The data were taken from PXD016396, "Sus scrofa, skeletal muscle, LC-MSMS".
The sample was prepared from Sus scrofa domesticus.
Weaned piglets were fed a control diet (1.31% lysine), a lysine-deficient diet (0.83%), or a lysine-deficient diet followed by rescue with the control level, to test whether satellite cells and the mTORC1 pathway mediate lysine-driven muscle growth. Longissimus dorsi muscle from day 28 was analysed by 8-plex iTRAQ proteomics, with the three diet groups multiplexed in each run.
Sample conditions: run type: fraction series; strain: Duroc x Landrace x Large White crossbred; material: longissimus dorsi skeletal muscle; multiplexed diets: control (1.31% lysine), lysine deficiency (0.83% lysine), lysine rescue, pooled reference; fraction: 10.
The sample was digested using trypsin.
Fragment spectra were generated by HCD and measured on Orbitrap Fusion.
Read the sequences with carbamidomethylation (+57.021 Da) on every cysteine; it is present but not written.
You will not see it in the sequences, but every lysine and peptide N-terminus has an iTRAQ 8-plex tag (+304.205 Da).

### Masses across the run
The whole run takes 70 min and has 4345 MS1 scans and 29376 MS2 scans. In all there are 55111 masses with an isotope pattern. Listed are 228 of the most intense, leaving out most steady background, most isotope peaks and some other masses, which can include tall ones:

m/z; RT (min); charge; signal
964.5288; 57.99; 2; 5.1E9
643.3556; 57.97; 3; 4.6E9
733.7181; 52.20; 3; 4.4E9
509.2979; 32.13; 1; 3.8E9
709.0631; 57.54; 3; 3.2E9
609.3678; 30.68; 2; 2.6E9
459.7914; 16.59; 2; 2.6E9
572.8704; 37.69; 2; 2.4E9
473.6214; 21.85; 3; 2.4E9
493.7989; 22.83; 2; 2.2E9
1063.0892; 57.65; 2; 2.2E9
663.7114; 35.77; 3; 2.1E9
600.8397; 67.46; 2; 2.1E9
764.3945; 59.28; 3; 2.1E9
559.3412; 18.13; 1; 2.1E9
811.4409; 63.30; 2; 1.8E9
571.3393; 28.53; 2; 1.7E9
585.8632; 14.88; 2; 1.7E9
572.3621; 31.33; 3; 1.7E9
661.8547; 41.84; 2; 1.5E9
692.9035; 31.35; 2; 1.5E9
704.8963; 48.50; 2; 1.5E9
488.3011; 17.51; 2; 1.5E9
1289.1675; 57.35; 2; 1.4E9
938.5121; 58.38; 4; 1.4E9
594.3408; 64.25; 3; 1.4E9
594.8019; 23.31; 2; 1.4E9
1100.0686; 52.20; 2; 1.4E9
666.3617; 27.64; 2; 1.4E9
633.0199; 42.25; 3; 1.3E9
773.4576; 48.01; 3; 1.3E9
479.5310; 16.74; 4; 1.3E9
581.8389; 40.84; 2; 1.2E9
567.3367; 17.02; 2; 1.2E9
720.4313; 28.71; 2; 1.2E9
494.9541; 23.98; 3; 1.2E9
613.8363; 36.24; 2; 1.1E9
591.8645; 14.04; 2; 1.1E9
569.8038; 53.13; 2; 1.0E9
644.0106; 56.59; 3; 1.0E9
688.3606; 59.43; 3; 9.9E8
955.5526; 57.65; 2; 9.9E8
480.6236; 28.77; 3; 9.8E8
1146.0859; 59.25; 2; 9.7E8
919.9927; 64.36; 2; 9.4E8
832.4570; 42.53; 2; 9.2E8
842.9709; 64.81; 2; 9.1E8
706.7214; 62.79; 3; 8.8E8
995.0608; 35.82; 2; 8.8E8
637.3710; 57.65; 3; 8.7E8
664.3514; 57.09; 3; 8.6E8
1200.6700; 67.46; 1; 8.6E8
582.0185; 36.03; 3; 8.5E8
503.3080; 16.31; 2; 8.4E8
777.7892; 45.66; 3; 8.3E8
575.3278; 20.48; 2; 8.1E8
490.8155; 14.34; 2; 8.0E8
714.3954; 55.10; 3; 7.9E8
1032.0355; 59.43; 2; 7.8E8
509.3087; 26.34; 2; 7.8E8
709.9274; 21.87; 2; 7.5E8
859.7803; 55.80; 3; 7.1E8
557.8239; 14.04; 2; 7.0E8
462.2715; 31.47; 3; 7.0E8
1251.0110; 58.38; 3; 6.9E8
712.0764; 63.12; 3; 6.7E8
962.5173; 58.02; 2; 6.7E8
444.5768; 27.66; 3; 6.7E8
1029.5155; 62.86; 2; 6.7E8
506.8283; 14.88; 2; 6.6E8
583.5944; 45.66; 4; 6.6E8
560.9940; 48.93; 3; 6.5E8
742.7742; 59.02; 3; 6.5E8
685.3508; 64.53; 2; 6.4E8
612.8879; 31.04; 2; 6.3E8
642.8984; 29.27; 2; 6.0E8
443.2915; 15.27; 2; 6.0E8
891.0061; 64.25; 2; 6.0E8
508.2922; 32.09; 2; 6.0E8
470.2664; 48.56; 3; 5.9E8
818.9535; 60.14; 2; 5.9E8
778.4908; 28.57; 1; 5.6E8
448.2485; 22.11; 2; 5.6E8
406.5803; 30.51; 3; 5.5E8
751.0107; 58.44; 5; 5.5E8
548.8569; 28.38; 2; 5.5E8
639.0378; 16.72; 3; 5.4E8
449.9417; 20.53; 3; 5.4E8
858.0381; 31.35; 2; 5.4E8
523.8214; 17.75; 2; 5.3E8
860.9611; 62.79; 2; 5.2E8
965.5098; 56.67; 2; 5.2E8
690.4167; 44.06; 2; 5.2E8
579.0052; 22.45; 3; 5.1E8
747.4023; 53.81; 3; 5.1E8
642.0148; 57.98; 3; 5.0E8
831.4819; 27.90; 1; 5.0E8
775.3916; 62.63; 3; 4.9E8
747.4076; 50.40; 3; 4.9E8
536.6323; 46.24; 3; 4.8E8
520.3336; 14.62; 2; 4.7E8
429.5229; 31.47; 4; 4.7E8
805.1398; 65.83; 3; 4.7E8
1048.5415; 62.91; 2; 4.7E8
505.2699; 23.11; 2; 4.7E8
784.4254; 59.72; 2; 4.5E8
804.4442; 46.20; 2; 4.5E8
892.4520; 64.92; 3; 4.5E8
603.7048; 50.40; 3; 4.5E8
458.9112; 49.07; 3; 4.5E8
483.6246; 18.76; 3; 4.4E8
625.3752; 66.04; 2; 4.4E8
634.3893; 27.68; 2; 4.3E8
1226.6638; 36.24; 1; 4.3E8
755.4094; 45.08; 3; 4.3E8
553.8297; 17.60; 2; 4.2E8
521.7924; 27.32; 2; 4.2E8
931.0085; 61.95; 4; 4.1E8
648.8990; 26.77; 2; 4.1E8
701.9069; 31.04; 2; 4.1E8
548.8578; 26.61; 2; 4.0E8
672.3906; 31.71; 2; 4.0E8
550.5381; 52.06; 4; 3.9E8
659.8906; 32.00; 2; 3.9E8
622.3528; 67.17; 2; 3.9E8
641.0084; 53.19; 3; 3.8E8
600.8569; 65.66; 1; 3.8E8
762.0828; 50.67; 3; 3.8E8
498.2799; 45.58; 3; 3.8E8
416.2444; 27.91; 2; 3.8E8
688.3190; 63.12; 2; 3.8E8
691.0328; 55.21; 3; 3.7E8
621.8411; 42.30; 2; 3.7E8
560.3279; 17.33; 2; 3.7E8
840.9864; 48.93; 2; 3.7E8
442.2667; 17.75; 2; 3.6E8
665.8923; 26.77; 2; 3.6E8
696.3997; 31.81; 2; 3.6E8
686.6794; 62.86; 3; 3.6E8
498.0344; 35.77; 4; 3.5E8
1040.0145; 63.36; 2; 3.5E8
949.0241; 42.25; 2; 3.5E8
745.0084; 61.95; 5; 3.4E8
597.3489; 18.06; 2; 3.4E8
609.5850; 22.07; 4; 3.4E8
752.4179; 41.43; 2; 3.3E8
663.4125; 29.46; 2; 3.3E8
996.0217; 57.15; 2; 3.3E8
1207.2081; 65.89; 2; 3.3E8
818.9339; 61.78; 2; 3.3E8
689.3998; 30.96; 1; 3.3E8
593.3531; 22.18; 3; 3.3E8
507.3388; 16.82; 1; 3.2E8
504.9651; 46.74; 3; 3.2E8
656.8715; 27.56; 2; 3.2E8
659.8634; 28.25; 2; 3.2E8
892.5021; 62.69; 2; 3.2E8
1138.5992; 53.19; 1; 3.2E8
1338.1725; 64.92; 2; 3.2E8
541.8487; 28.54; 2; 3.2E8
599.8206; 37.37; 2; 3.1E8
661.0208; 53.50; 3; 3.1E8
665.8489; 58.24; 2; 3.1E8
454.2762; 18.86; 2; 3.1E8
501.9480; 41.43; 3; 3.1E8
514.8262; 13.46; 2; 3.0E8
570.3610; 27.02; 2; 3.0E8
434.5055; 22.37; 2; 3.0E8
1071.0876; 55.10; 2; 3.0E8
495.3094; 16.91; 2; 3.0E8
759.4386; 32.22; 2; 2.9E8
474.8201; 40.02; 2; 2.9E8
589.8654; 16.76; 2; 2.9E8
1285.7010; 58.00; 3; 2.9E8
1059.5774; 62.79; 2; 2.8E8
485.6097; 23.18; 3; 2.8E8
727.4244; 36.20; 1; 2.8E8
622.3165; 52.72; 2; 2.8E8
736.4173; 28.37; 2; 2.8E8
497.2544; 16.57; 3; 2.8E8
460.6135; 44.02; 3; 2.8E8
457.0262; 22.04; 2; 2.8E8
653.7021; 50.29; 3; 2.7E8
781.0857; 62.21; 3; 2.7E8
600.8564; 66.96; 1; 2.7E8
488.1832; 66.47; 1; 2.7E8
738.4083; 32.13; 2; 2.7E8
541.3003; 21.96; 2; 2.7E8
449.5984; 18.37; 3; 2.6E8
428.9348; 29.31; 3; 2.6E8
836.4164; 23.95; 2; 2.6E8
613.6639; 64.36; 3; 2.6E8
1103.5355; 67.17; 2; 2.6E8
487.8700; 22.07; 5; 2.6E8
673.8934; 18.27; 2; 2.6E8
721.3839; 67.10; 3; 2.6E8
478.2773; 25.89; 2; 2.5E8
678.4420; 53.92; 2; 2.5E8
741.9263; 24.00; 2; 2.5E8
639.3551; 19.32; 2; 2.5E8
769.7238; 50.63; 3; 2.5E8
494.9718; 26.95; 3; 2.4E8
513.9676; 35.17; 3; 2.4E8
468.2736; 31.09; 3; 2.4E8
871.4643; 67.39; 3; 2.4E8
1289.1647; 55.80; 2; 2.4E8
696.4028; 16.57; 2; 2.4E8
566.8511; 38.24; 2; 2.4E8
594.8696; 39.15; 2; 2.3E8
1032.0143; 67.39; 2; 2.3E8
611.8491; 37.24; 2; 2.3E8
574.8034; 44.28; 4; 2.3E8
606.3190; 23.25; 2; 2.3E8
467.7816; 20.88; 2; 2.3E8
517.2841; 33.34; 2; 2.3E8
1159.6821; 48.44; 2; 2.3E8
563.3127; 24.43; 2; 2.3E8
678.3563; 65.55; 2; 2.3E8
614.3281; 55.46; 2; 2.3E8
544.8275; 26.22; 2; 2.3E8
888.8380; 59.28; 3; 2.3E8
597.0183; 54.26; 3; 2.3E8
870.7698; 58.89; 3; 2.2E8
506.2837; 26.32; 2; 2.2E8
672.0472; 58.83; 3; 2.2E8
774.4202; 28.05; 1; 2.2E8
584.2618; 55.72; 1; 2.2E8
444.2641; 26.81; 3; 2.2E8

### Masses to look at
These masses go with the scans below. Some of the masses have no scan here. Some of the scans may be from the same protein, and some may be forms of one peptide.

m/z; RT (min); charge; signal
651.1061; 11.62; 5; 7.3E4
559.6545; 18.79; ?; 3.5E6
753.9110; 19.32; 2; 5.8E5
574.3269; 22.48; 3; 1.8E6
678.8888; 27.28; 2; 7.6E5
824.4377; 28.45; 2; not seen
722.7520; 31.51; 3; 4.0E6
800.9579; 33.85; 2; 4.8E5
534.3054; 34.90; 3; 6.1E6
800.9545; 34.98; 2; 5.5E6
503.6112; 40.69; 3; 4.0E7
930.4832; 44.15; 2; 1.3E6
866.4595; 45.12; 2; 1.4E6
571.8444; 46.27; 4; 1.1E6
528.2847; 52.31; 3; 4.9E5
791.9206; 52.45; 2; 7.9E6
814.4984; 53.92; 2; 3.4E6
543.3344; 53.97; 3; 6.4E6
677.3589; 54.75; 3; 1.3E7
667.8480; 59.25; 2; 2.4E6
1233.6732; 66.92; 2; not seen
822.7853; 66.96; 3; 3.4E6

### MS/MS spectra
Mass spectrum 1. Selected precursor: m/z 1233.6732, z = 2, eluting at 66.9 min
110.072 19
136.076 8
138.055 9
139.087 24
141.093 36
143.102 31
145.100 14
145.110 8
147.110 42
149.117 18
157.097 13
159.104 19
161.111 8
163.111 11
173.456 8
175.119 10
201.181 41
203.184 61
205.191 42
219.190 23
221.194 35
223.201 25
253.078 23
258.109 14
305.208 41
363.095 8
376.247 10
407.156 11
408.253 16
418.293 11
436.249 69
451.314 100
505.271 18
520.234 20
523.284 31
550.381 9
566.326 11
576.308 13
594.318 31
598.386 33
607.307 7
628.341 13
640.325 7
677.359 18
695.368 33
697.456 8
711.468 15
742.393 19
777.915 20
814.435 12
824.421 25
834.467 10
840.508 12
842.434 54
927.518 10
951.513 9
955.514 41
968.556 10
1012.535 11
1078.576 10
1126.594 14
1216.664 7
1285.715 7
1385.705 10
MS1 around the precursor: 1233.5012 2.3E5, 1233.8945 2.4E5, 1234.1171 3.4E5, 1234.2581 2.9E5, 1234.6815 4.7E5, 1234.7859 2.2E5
Peak labels: 451.314 -> y1, 598.386 -> y2, 711.468 -> y3, 840.508 -> y4, 968.556 -> y5, 436.249 -> b1, 523.284 -> b2, 594.318 -> b3, 695.368 -> b4, 842.434 -> b5, 955.514 -> b6, 1012.535 -> b7, 1126.594 -> b8, 1385.705 -> b11, 505.271 -> b2-H2O, 576.308 -> b3-H2O, 677.359 -> b4-H2O, 824.421 -> b5-H2O, 408.253 -> a1, 566.326 -> a3, 814.435 -> a5, 927.518 -> a6, 258.109 -> int. QE
Shortlist:
1) MSATFIGNSTAIQELFK (confident)
Protein: Tubulin beta chain (P02554)

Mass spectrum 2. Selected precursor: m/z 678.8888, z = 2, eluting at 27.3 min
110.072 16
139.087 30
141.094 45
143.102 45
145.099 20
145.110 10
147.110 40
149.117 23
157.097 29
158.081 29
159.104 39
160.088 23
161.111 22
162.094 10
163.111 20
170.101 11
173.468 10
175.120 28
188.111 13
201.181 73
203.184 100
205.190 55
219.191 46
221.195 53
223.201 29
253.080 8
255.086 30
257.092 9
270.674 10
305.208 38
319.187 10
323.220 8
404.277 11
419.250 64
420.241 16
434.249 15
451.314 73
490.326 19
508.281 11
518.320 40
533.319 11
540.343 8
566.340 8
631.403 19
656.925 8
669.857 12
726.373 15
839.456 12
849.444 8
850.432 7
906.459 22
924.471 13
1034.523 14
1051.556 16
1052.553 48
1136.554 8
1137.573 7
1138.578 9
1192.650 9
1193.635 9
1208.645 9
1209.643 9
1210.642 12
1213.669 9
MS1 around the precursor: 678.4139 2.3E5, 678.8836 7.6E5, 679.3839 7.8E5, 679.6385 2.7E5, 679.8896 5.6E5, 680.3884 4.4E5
Peak labels: 451.314 -> y1, 566.340 -> y2, 726.373 -> y3, 839.456 -> y4, 518.320 -> b3, 631.403 -> b4, 906.459 -> b6, 490.326 -> a3, 305.208 -> intact tag
Shortlist:
1) AAALCDK (probable)
Protein: Serine/threonine-protein phosphatase 2A 55 kDa regulatory subunit B (PPP2R2C, A0A8D2CAH1)

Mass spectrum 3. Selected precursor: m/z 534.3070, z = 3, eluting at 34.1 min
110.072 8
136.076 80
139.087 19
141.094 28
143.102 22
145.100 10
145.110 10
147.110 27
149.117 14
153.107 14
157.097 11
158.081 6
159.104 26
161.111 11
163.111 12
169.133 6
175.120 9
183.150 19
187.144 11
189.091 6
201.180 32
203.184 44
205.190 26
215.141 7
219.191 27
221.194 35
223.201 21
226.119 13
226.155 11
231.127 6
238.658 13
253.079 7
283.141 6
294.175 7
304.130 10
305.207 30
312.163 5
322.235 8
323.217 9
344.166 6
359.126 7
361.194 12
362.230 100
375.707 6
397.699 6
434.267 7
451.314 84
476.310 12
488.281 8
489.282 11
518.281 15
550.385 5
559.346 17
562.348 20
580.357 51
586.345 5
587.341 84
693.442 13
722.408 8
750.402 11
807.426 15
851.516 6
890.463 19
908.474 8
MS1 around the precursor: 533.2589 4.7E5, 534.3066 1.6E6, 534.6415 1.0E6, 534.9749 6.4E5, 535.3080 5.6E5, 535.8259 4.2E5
Peak labels: 451.314 -> y1, 580.357 -> y2, 693.442 -> y3, 851.516 -> y5, 362.230 -> b1, 587.341 -> b3, 750.402 -> b4, 807.426 -> b5, 908.474 -> b6, 562.348 -> y2-H2O, 890.463 -> b6-H2O, 559.346 -> a3, 722.408 -> a4, 226.119 -> int. PQ, 136.076 -> immonium Y
Shortlist:
1) GPQYGTLEK (confident)
Protein: Protein kinase C and casein kinase substrate in neurons 3 (PACSIN3, A0A4X1VLI6)

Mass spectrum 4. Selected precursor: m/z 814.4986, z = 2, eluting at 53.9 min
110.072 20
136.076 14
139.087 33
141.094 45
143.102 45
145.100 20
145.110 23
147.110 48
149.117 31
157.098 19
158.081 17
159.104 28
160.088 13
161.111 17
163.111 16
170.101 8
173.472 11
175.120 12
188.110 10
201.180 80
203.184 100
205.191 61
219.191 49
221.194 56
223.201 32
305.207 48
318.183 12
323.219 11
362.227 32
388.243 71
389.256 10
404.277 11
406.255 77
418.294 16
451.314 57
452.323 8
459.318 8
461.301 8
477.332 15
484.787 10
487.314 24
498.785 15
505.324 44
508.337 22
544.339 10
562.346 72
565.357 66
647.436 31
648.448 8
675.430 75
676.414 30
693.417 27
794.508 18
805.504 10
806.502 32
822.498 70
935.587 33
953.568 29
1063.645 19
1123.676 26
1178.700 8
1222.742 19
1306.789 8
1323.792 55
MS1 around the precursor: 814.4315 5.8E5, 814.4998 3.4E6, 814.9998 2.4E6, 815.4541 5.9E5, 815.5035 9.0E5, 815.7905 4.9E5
Peak labels: 451.314 -> y1, 508.337 -> y2, 565.357 -> y3, 693.417 -> y4, 806.502 -> y5, 953.568 -> y6, 1123.676 -> y8, 1222.742 -> y9, 406.255 -> b1, 505.324 -> b2, 562.346 -> b3, 675.430 -> b4, 822.498 -> b5, 935.587 -> b6, 1063.645 -> b7, 487.314 -> b2-H2O, 544.339 -> b3-H2O, 477.332 -> a2, 647.436 -> a4, 794.508 -> a5, 805.504 -> parent-H2O^2
Shortlist:
1) TVGLFLQGGK (confident)
Protein: Glycerol-3-phosphate dehydrogenase (GPD2, A0A286ZKW5)

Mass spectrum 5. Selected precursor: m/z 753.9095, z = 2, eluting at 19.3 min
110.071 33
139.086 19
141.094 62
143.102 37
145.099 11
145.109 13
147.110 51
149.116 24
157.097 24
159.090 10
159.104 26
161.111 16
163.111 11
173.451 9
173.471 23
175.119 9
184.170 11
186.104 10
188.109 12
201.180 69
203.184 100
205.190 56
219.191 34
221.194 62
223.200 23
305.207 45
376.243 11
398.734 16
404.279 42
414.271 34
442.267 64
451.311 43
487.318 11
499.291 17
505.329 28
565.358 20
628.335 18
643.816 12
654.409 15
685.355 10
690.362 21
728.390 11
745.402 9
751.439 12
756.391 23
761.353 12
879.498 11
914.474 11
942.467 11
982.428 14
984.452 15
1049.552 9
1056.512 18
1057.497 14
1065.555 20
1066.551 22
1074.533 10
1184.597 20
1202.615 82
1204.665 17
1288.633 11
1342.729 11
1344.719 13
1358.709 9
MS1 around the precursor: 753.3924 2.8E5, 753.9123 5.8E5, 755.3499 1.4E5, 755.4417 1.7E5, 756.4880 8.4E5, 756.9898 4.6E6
Peak labels: 451.311 -> y1, 565.358 -> y2, 751.439 -> y3, 879.498 -> y5, 1065.555 -> y7, 442.267 -> b1, 499.291 -> b2, 628.335 -> b3, 685.355 -> b4, 756.391 -> b5, 942.467 -> b6, 1056.512 -> b7, 414.271 -> a1, 914.474 -> a6, 745.402 -> parent-NH3^2, 110.071 -> immonium H, 159.090 -> immonium W, 1066.551 -> y7+i
Shortlist:
1) HGEGAWNK (confident)
Protein: Phosphoglycerate mutase (BPGM, A0A8D1S775)

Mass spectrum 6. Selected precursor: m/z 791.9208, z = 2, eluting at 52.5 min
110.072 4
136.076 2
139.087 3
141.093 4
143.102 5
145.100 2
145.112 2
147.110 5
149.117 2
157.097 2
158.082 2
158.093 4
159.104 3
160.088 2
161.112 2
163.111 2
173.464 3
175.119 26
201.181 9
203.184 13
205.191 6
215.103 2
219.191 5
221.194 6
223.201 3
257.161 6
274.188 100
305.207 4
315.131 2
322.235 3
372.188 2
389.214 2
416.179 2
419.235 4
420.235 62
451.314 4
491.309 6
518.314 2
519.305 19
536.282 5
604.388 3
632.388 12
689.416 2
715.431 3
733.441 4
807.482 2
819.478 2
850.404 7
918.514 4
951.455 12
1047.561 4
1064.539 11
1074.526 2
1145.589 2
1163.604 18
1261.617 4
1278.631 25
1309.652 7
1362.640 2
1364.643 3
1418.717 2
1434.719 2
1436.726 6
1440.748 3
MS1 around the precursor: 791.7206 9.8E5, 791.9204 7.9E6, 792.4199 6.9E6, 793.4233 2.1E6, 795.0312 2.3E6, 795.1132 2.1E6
Peak labels: 175.119 -> y1, 274.188 -> y2, 389.214 -> y3, 536.282 -> y4, 850.404 -> y7, 951.455 -> y8, 1064.539 -> y9, 1163.604 -> y10, 420.235 -> b1, 519.305 -> b2, 632.388 -> b3, 733.441 -> b4, 918.514 -> b6, 1047.561 -> b7, 1309.652 -> b9, 158.093 -> y1-NH3, 257.161 -> y2-NH3, 372.188 -> y3-NH3, 1145.589 -> y10-H2O, 715.431 -> b4-H2O, 491.309 -> a2, 604.388 -> a3, 215.103 -> int. DV, 315.131 -> int. GQE, 416.179 -> int. TGQE
Shortlist:
1) DVLTGQEFDVR (confident)
Protein: Glycerol-3-phosphate dehydrogenase (GPD2, A0A286ZKW5)

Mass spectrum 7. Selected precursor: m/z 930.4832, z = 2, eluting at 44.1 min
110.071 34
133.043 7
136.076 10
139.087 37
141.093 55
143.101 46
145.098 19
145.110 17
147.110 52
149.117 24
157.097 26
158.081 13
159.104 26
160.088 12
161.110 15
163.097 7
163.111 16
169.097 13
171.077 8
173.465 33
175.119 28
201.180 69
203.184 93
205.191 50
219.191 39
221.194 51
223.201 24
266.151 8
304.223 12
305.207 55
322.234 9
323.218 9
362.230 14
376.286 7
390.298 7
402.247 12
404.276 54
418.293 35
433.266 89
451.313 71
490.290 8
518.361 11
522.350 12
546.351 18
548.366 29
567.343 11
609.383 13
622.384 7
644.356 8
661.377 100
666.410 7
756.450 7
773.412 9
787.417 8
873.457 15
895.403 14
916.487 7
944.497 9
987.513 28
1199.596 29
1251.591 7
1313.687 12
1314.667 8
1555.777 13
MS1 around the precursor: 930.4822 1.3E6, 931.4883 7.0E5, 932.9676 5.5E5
Peak labels: 451.313 -> y1, 522.350 -> y2, 609.383 -> y3, 756.450 -> y4, 916.487 -> y5, 987.513 -> y6, 1199.596 -> y8, 433.266 -> b1, 546.351 -> b2, 661.377 -> b3, 873.457 -> b5, 944.497 -> b6, 1251.591 -> b8, 644.356 -> b3-NH3, 518.361 -> a2, 133.043 -> immonium C(cam)
Shortlist:
1) QIDPDACFSAK (confident)
Protein: Non-selective voltage-gated ion channel VDAC1 (VDAC1, Q9MZ16)

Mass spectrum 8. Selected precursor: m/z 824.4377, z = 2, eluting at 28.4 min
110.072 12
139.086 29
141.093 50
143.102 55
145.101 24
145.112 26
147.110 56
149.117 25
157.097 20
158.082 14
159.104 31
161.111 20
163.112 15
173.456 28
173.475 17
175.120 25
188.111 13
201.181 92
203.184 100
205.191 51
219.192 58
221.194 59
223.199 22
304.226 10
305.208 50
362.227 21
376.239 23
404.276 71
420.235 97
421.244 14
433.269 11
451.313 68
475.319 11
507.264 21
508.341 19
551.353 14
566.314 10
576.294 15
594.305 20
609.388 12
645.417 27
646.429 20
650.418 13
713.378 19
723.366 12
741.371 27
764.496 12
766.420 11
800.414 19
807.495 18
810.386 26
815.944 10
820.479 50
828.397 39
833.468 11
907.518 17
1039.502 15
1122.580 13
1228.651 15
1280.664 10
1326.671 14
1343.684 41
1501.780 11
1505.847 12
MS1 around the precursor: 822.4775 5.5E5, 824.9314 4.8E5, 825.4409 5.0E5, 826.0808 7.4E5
Peak labels: 451.313 -> y1, 508.341 -> y2, 609.388 -> y3, 820.479 -> y5, 907.518 -> y6, 1228.651 -> y9, 420.235 -> b1, 507.264 -> b2, 594.305 -> b3, 741.371 -> b4, 828.397 -> b5, 1039.502 -> b7, 576.294 -> b3-H2O, 723.366 -> b4-H2O, 810.386 -> b5-H2O, 566.314 -> a3, 713.378 -> a4, 800.414 -> a5, 815.944 -> parent-NH3^2
Shortlist:
1) DSSFSPNTGK (confident)
Protein: Non-selective voltage-gated ion channel VDAC1 (VDAC1, Q9MZ16)

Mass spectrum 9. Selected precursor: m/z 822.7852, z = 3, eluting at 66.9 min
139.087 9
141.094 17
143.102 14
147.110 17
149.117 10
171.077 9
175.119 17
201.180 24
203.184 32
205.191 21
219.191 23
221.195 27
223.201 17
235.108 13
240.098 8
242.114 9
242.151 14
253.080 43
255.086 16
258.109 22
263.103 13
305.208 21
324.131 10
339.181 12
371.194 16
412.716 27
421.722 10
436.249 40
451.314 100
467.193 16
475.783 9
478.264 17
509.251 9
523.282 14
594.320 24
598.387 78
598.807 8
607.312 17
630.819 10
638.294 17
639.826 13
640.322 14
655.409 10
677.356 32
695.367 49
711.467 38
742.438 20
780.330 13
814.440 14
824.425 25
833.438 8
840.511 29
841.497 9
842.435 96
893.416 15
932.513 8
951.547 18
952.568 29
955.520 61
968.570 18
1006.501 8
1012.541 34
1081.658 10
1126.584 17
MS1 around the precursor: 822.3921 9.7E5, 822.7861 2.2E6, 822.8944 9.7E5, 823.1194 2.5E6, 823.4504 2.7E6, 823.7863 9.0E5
The same neutral mass as scan 1, at another charge and at about the same time. The peaks in common include that scan's b6, b7, b8, y1, y2, y3, y4 and y5.
Peak labels: 451.314 -> y1, 598.387 -> y2, 711.467 -> y3, 840.511 -> y4, 968.570 -> y5, 1081.658 -> y6, 436.249 -> b1, 523.282 -> b2, 594.320 -> b3, 695.367 -> b4, 842.435 -> b5, 955.520 -> b6, 1012.541 -> b7, 1126.584 -> b8, 951.547 -> y5-NH3, 475.783 -> y5-H2O^2, 677.356 -> b4-H2O, 824.425 -> b5-H2O, 814.440 -> a5, 240.098 -> int. QE-H2O, 242.151 -> int. IQ, 258.109 -> int. QE, 371.194 -> int. IQE
Shortlist:
1) MSATFIGNSTAIQELFK (possible)
2) M(ox)AATFIGNSTAIQELFK (unlikely)
The evidence is split between these peptides.
Protein: Tubulin beta chain (P02554), if the peptide is right

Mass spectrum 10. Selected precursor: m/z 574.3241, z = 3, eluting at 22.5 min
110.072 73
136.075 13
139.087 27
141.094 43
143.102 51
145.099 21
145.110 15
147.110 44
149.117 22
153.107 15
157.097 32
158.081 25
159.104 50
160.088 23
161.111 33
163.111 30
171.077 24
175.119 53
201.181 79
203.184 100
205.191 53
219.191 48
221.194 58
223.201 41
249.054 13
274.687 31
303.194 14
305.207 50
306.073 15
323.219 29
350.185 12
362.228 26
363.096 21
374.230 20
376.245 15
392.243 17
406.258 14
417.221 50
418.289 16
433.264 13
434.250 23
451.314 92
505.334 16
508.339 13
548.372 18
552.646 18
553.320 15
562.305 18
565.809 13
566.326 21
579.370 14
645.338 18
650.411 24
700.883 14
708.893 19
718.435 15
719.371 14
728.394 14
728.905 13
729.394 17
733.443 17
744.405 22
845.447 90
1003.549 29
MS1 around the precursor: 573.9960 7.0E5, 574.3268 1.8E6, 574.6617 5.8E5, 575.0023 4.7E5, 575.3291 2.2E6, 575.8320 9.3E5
Peak labels: 175.119 -> y1, 392.243 -> b1, 505.334 -> b2, 733.443 -> b4
Shortlist:
1) SLVESVRGRCPR as its M+1 isotope (unlikely)

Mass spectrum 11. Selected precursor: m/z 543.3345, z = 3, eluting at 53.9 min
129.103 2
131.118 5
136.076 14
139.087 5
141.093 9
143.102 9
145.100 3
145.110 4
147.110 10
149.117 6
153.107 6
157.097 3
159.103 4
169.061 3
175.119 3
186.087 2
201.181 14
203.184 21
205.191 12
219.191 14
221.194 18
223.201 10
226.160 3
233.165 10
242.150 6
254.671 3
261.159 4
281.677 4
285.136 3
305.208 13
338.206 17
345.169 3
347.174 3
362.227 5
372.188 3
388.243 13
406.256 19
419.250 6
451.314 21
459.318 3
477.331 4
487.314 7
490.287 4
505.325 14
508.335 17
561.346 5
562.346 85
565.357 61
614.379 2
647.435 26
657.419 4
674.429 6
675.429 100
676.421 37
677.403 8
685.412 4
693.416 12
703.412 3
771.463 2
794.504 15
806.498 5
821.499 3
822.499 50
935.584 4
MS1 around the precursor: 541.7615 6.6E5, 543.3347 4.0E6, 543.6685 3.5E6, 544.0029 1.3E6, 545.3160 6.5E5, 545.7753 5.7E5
Same neutral mass as scan 4, in a different charge state and at about the same time. Shared peaks include scan 4's b4, b5, b6, y1, y2, y3, y4 and y5.
Peak labels: 451.314 -> y1, 226.160 -> y1^2, 508.335 -> y2, 254.671 -> y2^2, 565.357 -> y3, 693.416 -> y4, 806.498 -> y5, 406.256 -> b1, 505.325 -> b2, 562.346 -> b3, 675.429 -> b4, 822.499 -> b5, 935.584 -> b6, 487.314 -> b2-H2O, 657.419 -> b4-H2O, 477.331 -> a2, 647.435 -> a4, 794.504 -> a5, 129.103 -> int. VG-CO, 157.097 -> int. VG, 186.087 -> int. QG, 233.165 -> int. LF-CO, 242.150 -> int. LQ, 261.159 -> int. LF, 305.208 -> intact tag
Shortlist:
1) TVGLFLQGGK (confident)
Protein: Glycerol-3-phosphate dehydrogenase (GPD2, A0A286ZKW5)

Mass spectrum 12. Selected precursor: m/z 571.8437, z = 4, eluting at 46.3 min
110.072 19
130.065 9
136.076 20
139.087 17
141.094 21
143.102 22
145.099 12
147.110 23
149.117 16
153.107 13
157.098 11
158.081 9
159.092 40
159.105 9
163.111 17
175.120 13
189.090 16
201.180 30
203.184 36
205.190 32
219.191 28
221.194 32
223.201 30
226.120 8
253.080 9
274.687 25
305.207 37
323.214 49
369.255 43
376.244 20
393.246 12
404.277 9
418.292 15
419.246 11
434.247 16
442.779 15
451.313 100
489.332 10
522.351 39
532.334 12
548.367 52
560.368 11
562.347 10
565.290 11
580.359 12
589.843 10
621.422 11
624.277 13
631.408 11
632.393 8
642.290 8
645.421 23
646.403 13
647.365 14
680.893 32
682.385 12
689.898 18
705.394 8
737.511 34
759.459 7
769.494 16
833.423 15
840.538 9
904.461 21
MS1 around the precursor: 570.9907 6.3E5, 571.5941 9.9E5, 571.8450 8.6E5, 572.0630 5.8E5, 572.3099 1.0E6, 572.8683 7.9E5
Peak labels: 451.313 -> y1, 548.367 -> y2, 274.687 -> y2^2, 645.421 -> y3, 323.214 -> y3^2, 737.511 -> b1, 369.255 -> b1^2, 589.843 -> b5^2, 689.898 -> b7^2, 680.893 -> b7-H2O^2, 642.290 -> int. PPCSLS
Shortlist:
1) KPPCSLSLFPPK as its M+1 isotope (confident)
Protein: RCSD domain containing 1 (RCSD1, A0A8D1GXR9)

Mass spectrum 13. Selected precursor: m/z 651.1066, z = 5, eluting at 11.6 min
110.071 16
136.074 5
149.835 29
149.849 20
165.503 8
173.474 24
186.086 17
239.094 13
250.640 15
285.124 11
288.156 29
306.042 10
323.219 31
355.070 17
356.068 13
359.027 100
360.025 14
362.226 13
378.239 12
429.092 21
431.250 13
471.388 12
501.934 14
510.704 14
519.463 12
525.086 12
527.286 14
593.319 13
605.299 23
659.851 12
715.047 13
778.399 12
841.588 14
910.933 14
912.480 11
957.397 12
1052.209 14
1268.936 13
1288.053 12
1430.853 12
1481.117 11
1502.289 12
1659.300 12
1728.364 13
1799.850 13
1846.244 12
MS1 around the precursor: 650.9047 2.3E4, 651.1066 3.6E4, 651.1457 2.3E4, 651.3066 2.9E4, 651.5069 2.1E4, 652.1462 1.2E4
Peak labels: no ion series assigned
Shortlist: not identified

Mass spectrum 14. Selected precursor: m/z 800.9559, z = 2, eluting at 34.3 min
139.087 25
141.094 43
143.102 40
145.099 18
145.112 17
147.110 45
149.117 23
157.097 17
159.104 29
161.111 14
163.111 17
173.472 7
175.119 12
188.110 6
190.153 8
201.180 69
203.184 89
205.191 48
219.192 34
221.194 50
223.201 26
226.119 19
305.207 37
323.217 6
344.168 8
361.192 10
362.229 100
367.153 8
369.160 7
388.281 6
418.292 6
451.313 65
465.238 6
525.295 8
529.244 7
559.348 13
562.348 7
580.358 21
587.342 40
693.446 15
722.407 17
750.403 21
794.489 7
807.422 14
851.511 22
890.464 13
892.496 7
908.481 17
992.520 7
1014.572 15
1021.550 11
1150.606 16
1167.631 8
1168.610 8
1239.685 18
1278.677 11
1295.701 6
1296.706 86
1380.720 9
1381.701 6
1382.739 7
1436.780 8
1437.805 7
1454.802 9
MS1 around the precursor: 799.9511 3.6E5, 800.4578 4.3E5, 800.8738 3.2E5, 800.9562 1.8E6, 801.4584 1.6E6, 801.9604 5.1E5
Same neutral mass as scan 3, in a different charge state and at about the same time. Shared peaks include scan 3's b3, b4, b5, b6, y1, y2, y3 and y5.
Peak labels: 451.313 -> y1, 580.358 -> y2, 693.446 -> y3, 794.489 -> y4, 851.511 -> y5, 1014.572 -> y6, 1239.685 -> y8, 362.229 -> b1, 587.342 -> b3, 750.403 -> b4, 807.422 -> b5, 908.481 -> b6, 1021.550 -> b7, 1150.606 -> b8, 562.348 -> y2-H2O, 890.464 -> b6-H2O, 559.348 -> a3, 722.407 -> a4
Shortlist:
1) GPQYGTLEK (confident)
Protein: Protein kinase C and casein kinase substrate in neurons 3 (PACSIN3, A0A4X1VLI6)

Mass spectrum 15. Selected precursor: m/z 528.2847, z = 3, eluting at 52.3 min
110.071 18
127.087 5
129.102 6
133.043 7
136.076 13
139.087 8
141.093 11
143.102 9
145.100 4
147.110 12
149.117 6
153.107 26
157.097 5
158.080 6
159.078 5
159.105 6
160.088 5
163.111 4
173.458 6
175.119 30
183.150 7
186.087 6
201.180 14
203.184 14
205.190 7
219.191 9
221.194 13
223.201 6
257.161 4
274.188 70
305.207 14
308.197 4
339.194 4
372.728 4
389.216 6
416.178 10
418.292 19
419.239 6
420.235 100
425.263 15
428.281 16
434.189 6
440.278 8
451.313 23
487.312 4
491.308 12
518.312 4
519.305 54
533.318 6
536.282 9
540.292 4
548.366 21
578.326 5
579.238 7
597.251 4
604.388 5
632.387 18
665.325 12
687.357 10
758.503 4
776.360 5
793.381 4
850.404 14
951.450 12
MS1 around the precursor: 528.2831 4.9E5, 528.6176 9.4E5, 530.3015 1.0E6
The same neutral mass as scan 6, in a different charge state and at about the same time. The peaks in common include that scan's b2, b3, y1, y2, y3, y4, y7 and y8.
Peak labels: 175.119 -> y1, 274.188 -> y2, 389.216 -> y3, 536.282 -> y4, 665.325 -> y5, 793.381 -> y6, 850.404 -> y7, 951.450 -> y8, 420.235 -> b1, 519.305 -> b2, 632.387 -> b3, 257.161 -> y2-NH3, 776.360 -> y6-NH3, 491.308 -> a2, 604.388 -> a3, 159.078 -> int. TG, 186.087 -> int. GQ, 416.178 -> int. TGQE
Shortlist:
1) DVLTGQEFDVR (confident)
Protein: Glycerol-3-phosphate dehydrogenase (GPD2, A0A286ZKW5)

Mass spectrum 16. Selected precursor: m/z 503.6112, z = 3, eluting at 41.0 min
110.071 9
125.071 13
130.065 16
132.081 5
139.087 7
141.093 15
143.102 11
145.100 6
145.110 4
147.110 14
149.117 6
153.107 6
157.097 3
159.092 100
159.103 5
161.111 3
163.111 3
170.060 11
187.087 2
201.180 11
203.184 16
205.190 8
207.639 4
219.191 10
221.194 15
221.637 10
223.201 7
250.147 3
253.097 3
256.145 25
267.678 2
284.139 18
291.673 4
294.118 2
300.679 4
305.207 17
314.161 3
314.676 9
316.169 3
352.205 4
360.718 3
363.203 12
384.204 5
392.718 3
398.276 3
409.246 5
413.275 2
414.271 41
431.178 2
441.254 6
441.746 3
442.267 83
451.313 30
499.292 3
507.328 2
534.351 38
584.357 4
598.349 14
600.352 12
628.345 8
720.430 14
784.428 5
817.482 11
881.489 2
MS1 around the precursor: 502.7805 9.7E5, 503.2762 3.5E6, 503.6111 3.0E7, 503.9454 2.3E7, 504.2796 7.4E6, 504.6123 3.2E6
Peak labels: 451.313 -> y1, 442.267 -> b1, 221.637 -> b1^2, 499.292 -> b2, 250.147 -> b2^2, 414.271 -> a1, 110.071 -> immonium H, 159.092 -> immonium W, 305.207 -> intact tag
Shortlist:
1) HGEGAWNK as its M+2 isotope (possible)
2) HGEGAWN(deam)K as its M+1 isotope (unlikely)
The 1 Da shift has two readings: isotope or deamidation.
Protein: Phosphoglycerate mutase (BPGM, A0A8D1S775), if the peptide is right

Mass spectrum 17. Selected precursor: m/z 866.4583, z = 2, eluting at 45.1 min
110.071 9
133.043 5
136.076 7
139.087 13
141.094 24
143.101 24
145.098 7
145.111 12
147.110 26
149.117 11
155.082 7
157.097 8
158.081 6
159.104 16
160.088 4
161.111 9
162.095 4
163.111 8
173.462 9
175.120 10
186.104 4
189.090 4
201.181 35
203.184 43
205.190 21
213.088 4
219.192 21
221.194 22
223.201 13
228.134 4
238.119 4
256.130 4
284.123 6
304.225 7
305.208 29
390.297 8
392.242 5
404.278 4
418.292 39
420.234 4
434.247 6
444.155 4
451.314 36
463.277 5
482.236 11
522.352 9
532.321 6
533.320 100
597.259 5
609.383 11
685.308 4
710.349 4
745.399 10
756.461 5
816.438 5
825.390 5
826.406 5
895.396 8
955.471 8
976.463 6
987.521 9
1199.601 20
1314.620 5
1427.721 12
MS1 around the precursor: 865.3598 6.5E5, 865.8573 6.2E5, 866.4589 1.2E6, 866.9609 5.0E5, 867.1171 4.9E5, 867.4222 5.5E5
Compared with scan 7, the neutral mass is about 128.05 Da lighter. Shared peaks include scan 7's y1, y2, y3, y6 and y8. Shifted by that mass: scan 7's b2 to 418.292 (b1 here), b3 to 533.320 (b2 here), b5 to 745.399 (b4 here), b6 to 816.438 (b5 here).
Peak labels: 451.314 -> y1, 522.352 -> y2, 609.383 -> y3, 987.521 -> y6, 1199.601 -> y8, 1314.620 -> y9, 418.292 -> b1, 533.320 -> b2, 745.399 -> b4, 816.438 -> b5, 976.463 -> b6, 390.297 -> a1, 284.123 -> int. PDA, 444.155 -> int. PDAC, 133.043 -> immonium C(cam), 305.208 -> intact tag
Shortlist:
1) IDPDACFSAK (confident)
Protein: Non-selective voltage-gated ion channel VDAC1 (VDAC1, Q9MZ16)

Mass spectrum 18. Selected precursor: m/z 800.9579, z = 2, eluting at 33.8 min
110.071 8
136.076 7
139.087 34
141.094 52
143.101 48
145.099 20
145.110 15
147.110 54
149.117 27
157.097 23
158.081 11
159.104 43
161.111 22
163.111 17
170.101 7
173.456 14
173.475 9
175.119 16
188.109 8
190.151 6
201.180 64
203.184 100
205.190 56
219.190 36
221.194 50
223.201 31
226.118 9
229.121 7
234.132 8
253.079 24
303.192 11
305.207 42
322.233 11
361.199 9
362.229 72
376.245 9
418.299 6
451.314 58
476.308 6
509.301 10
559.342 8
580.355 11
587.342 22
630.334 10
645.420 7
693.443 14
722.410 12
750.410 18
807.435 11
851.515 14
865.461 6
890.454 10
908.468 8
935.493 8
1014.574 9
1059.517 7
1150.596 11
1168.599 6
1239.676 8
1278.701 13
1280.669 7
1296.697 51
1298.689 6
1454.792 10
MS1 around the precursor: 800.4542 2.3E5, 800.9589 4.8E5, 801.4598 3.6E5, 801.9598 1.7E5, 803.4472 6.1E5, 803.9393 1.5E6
The same neutral mass as scan 3, in a different charge state and at about the same time. The peaks in common include that scan's b3, b4, b5, b6, y1, y2, y3 and y5.
Peak labels: 451.314 -> y1, 580.355 -> y2, 693.443 -> y3, 851.515 -> y5, 1014.574 -> y6, 1239.676 -> y8, 362.229 -> b1, 587.342 -> b3, 750.410 -> b4, 807.435 -> b5, 908.468 -> b6, 1150.596 -> b8, 890.454 -> b6-H2O, 559.342 -> a3, 722.410 -> a4, 136.076 -> immonium Y
Shortlist:
1) GPQYGTLEK (confident)
Protein: Protein kinase C and casein kinase substrate in neurons 3 (PACSIN3, A0A4X1VLI6)

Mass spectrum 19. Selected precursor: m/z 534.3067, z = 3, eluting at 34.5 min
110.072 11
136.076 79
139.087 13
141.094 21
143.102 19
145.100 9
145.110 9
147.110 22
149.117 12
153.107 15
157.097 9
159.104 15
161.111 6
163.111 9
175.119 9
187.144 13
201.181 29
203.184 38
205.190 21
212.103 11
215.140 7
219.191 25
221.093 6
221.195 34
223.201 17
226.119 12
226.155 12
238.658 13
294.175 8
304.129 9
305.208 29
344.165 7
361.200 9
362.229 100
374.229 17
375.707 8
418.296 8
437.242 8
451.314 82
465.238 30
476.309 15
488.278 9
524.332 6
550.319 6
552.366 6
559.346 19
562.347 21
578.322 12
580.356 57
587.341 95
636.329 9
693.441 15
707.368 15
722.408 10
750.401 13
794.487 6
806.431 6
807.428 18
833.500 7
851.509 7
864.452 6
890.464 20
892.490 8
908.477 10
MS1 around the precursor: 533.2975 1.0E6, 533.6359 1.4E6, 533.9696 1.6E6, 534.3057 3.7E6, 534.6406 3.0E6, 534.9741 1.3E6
Same precursor as scan 3 and at about the same time. Recurring here: scan 3's b3, b4, b5, b6, y1, y2, y3 and y5.
Peak labels: 451.314 -> y1, 580.356 -> y2, 693.441 -> y3, 794.487 -> y4, 851.509 -> y5, 362.229 -> b1, 587.341 -> b3, 750.401 -> b4, 807.428 -> b5, 908.477 -> b6, 562.347 -> y2-H2O, 833.500 -> y5-H2O, 890.464 -> b6-H2O, 559.346 -> a3, 722.408 -> a4, 221.093 -> int. YG, 226.119 -> int. PQ, 136.076 -> immonium Y, 305.208 -> intact tag
Shortlist:
1) GPQYGTLEK (confident)
Protein: Protein kinase C and casein kinase substrate in neurons 3 (PACSIN3, A0A4X1VLI6)

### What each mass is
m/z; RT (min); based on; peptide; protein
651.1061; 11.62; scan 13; unlabelled; -
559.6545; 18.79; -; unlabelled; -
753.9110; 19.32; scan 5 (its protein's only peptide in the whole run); HGEGAWNK; BPGM (rests on one peptide)
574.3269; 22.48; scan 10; SLVESVRGRCPR as its M+1 isotope (only a guess); -
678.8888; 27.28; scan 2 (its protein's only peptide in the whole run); AAALCDK; PPP2R2C (rests on one peptide)
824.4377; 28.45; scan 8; DSSFSPNTGK; VDAC1
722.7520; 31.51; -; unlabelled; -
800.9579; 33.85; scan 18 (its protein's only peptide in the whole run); GPQYGTLEK; PACSIN3 (rests on one peptide)
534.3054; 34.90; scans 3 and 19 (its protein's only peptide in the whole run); GPQYGTLEK; PACSIN3 (rests on one peptide)
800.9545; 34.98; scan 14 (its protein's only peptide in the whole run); GPQYGTLEK; PACSIN3 (rests on one peptide)
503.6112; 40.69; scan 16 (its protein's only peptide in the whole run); HGEGAWNK as its M+2 isotope (uncertain); BPGM, if the peptide is right (rests on one peptide)
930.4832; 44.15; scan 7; QIDPDACFSAK; VDAC1
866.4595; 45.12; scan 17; IDPDACFSAK; VDAC1
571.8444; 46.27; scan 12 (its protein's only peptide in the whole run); KPPCSLSLFPPK as its M+1 isotope; RCSD1 (rests on one peptide)
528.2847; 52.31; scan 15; DVLTGQEFDVR; GPD2
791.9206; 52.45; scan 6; DVLTGQEFDVR; GPD2
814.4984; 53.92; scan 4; TVGLFLQGGK; GPD2
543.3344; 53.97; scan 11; TVGLFLQGGK; GPD2
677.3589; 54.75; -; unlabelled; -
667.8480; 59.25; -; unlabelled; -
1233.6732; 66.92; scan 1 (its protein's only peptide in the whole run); MSATFIGNSTAIQELFK; Tubulin beta chain (P02554) (rests on one peptide)
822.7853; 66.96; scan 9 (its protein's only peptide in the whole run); MSATFIGNSTAIQELFK (uncertain); Tubulin beta chain (P02554), if the peptide is right (rests on one peptide)

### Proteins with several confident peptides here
- Scans 4, 6, 11 and 15: 2 peptides of Glycerol-3-phosphate dehydrogenase (GPD2, A0A286ZKW5). These scans cover residues 324-334 and 516-525 of its 779 residues.
- Scans 7, 8 and 17: 3 peptides of Non-selective voltage-gated ion channel VDAC1 (VDAC1, Q9MZ16). These scans cover residues 100-109 and 226-236 of its 283 residues.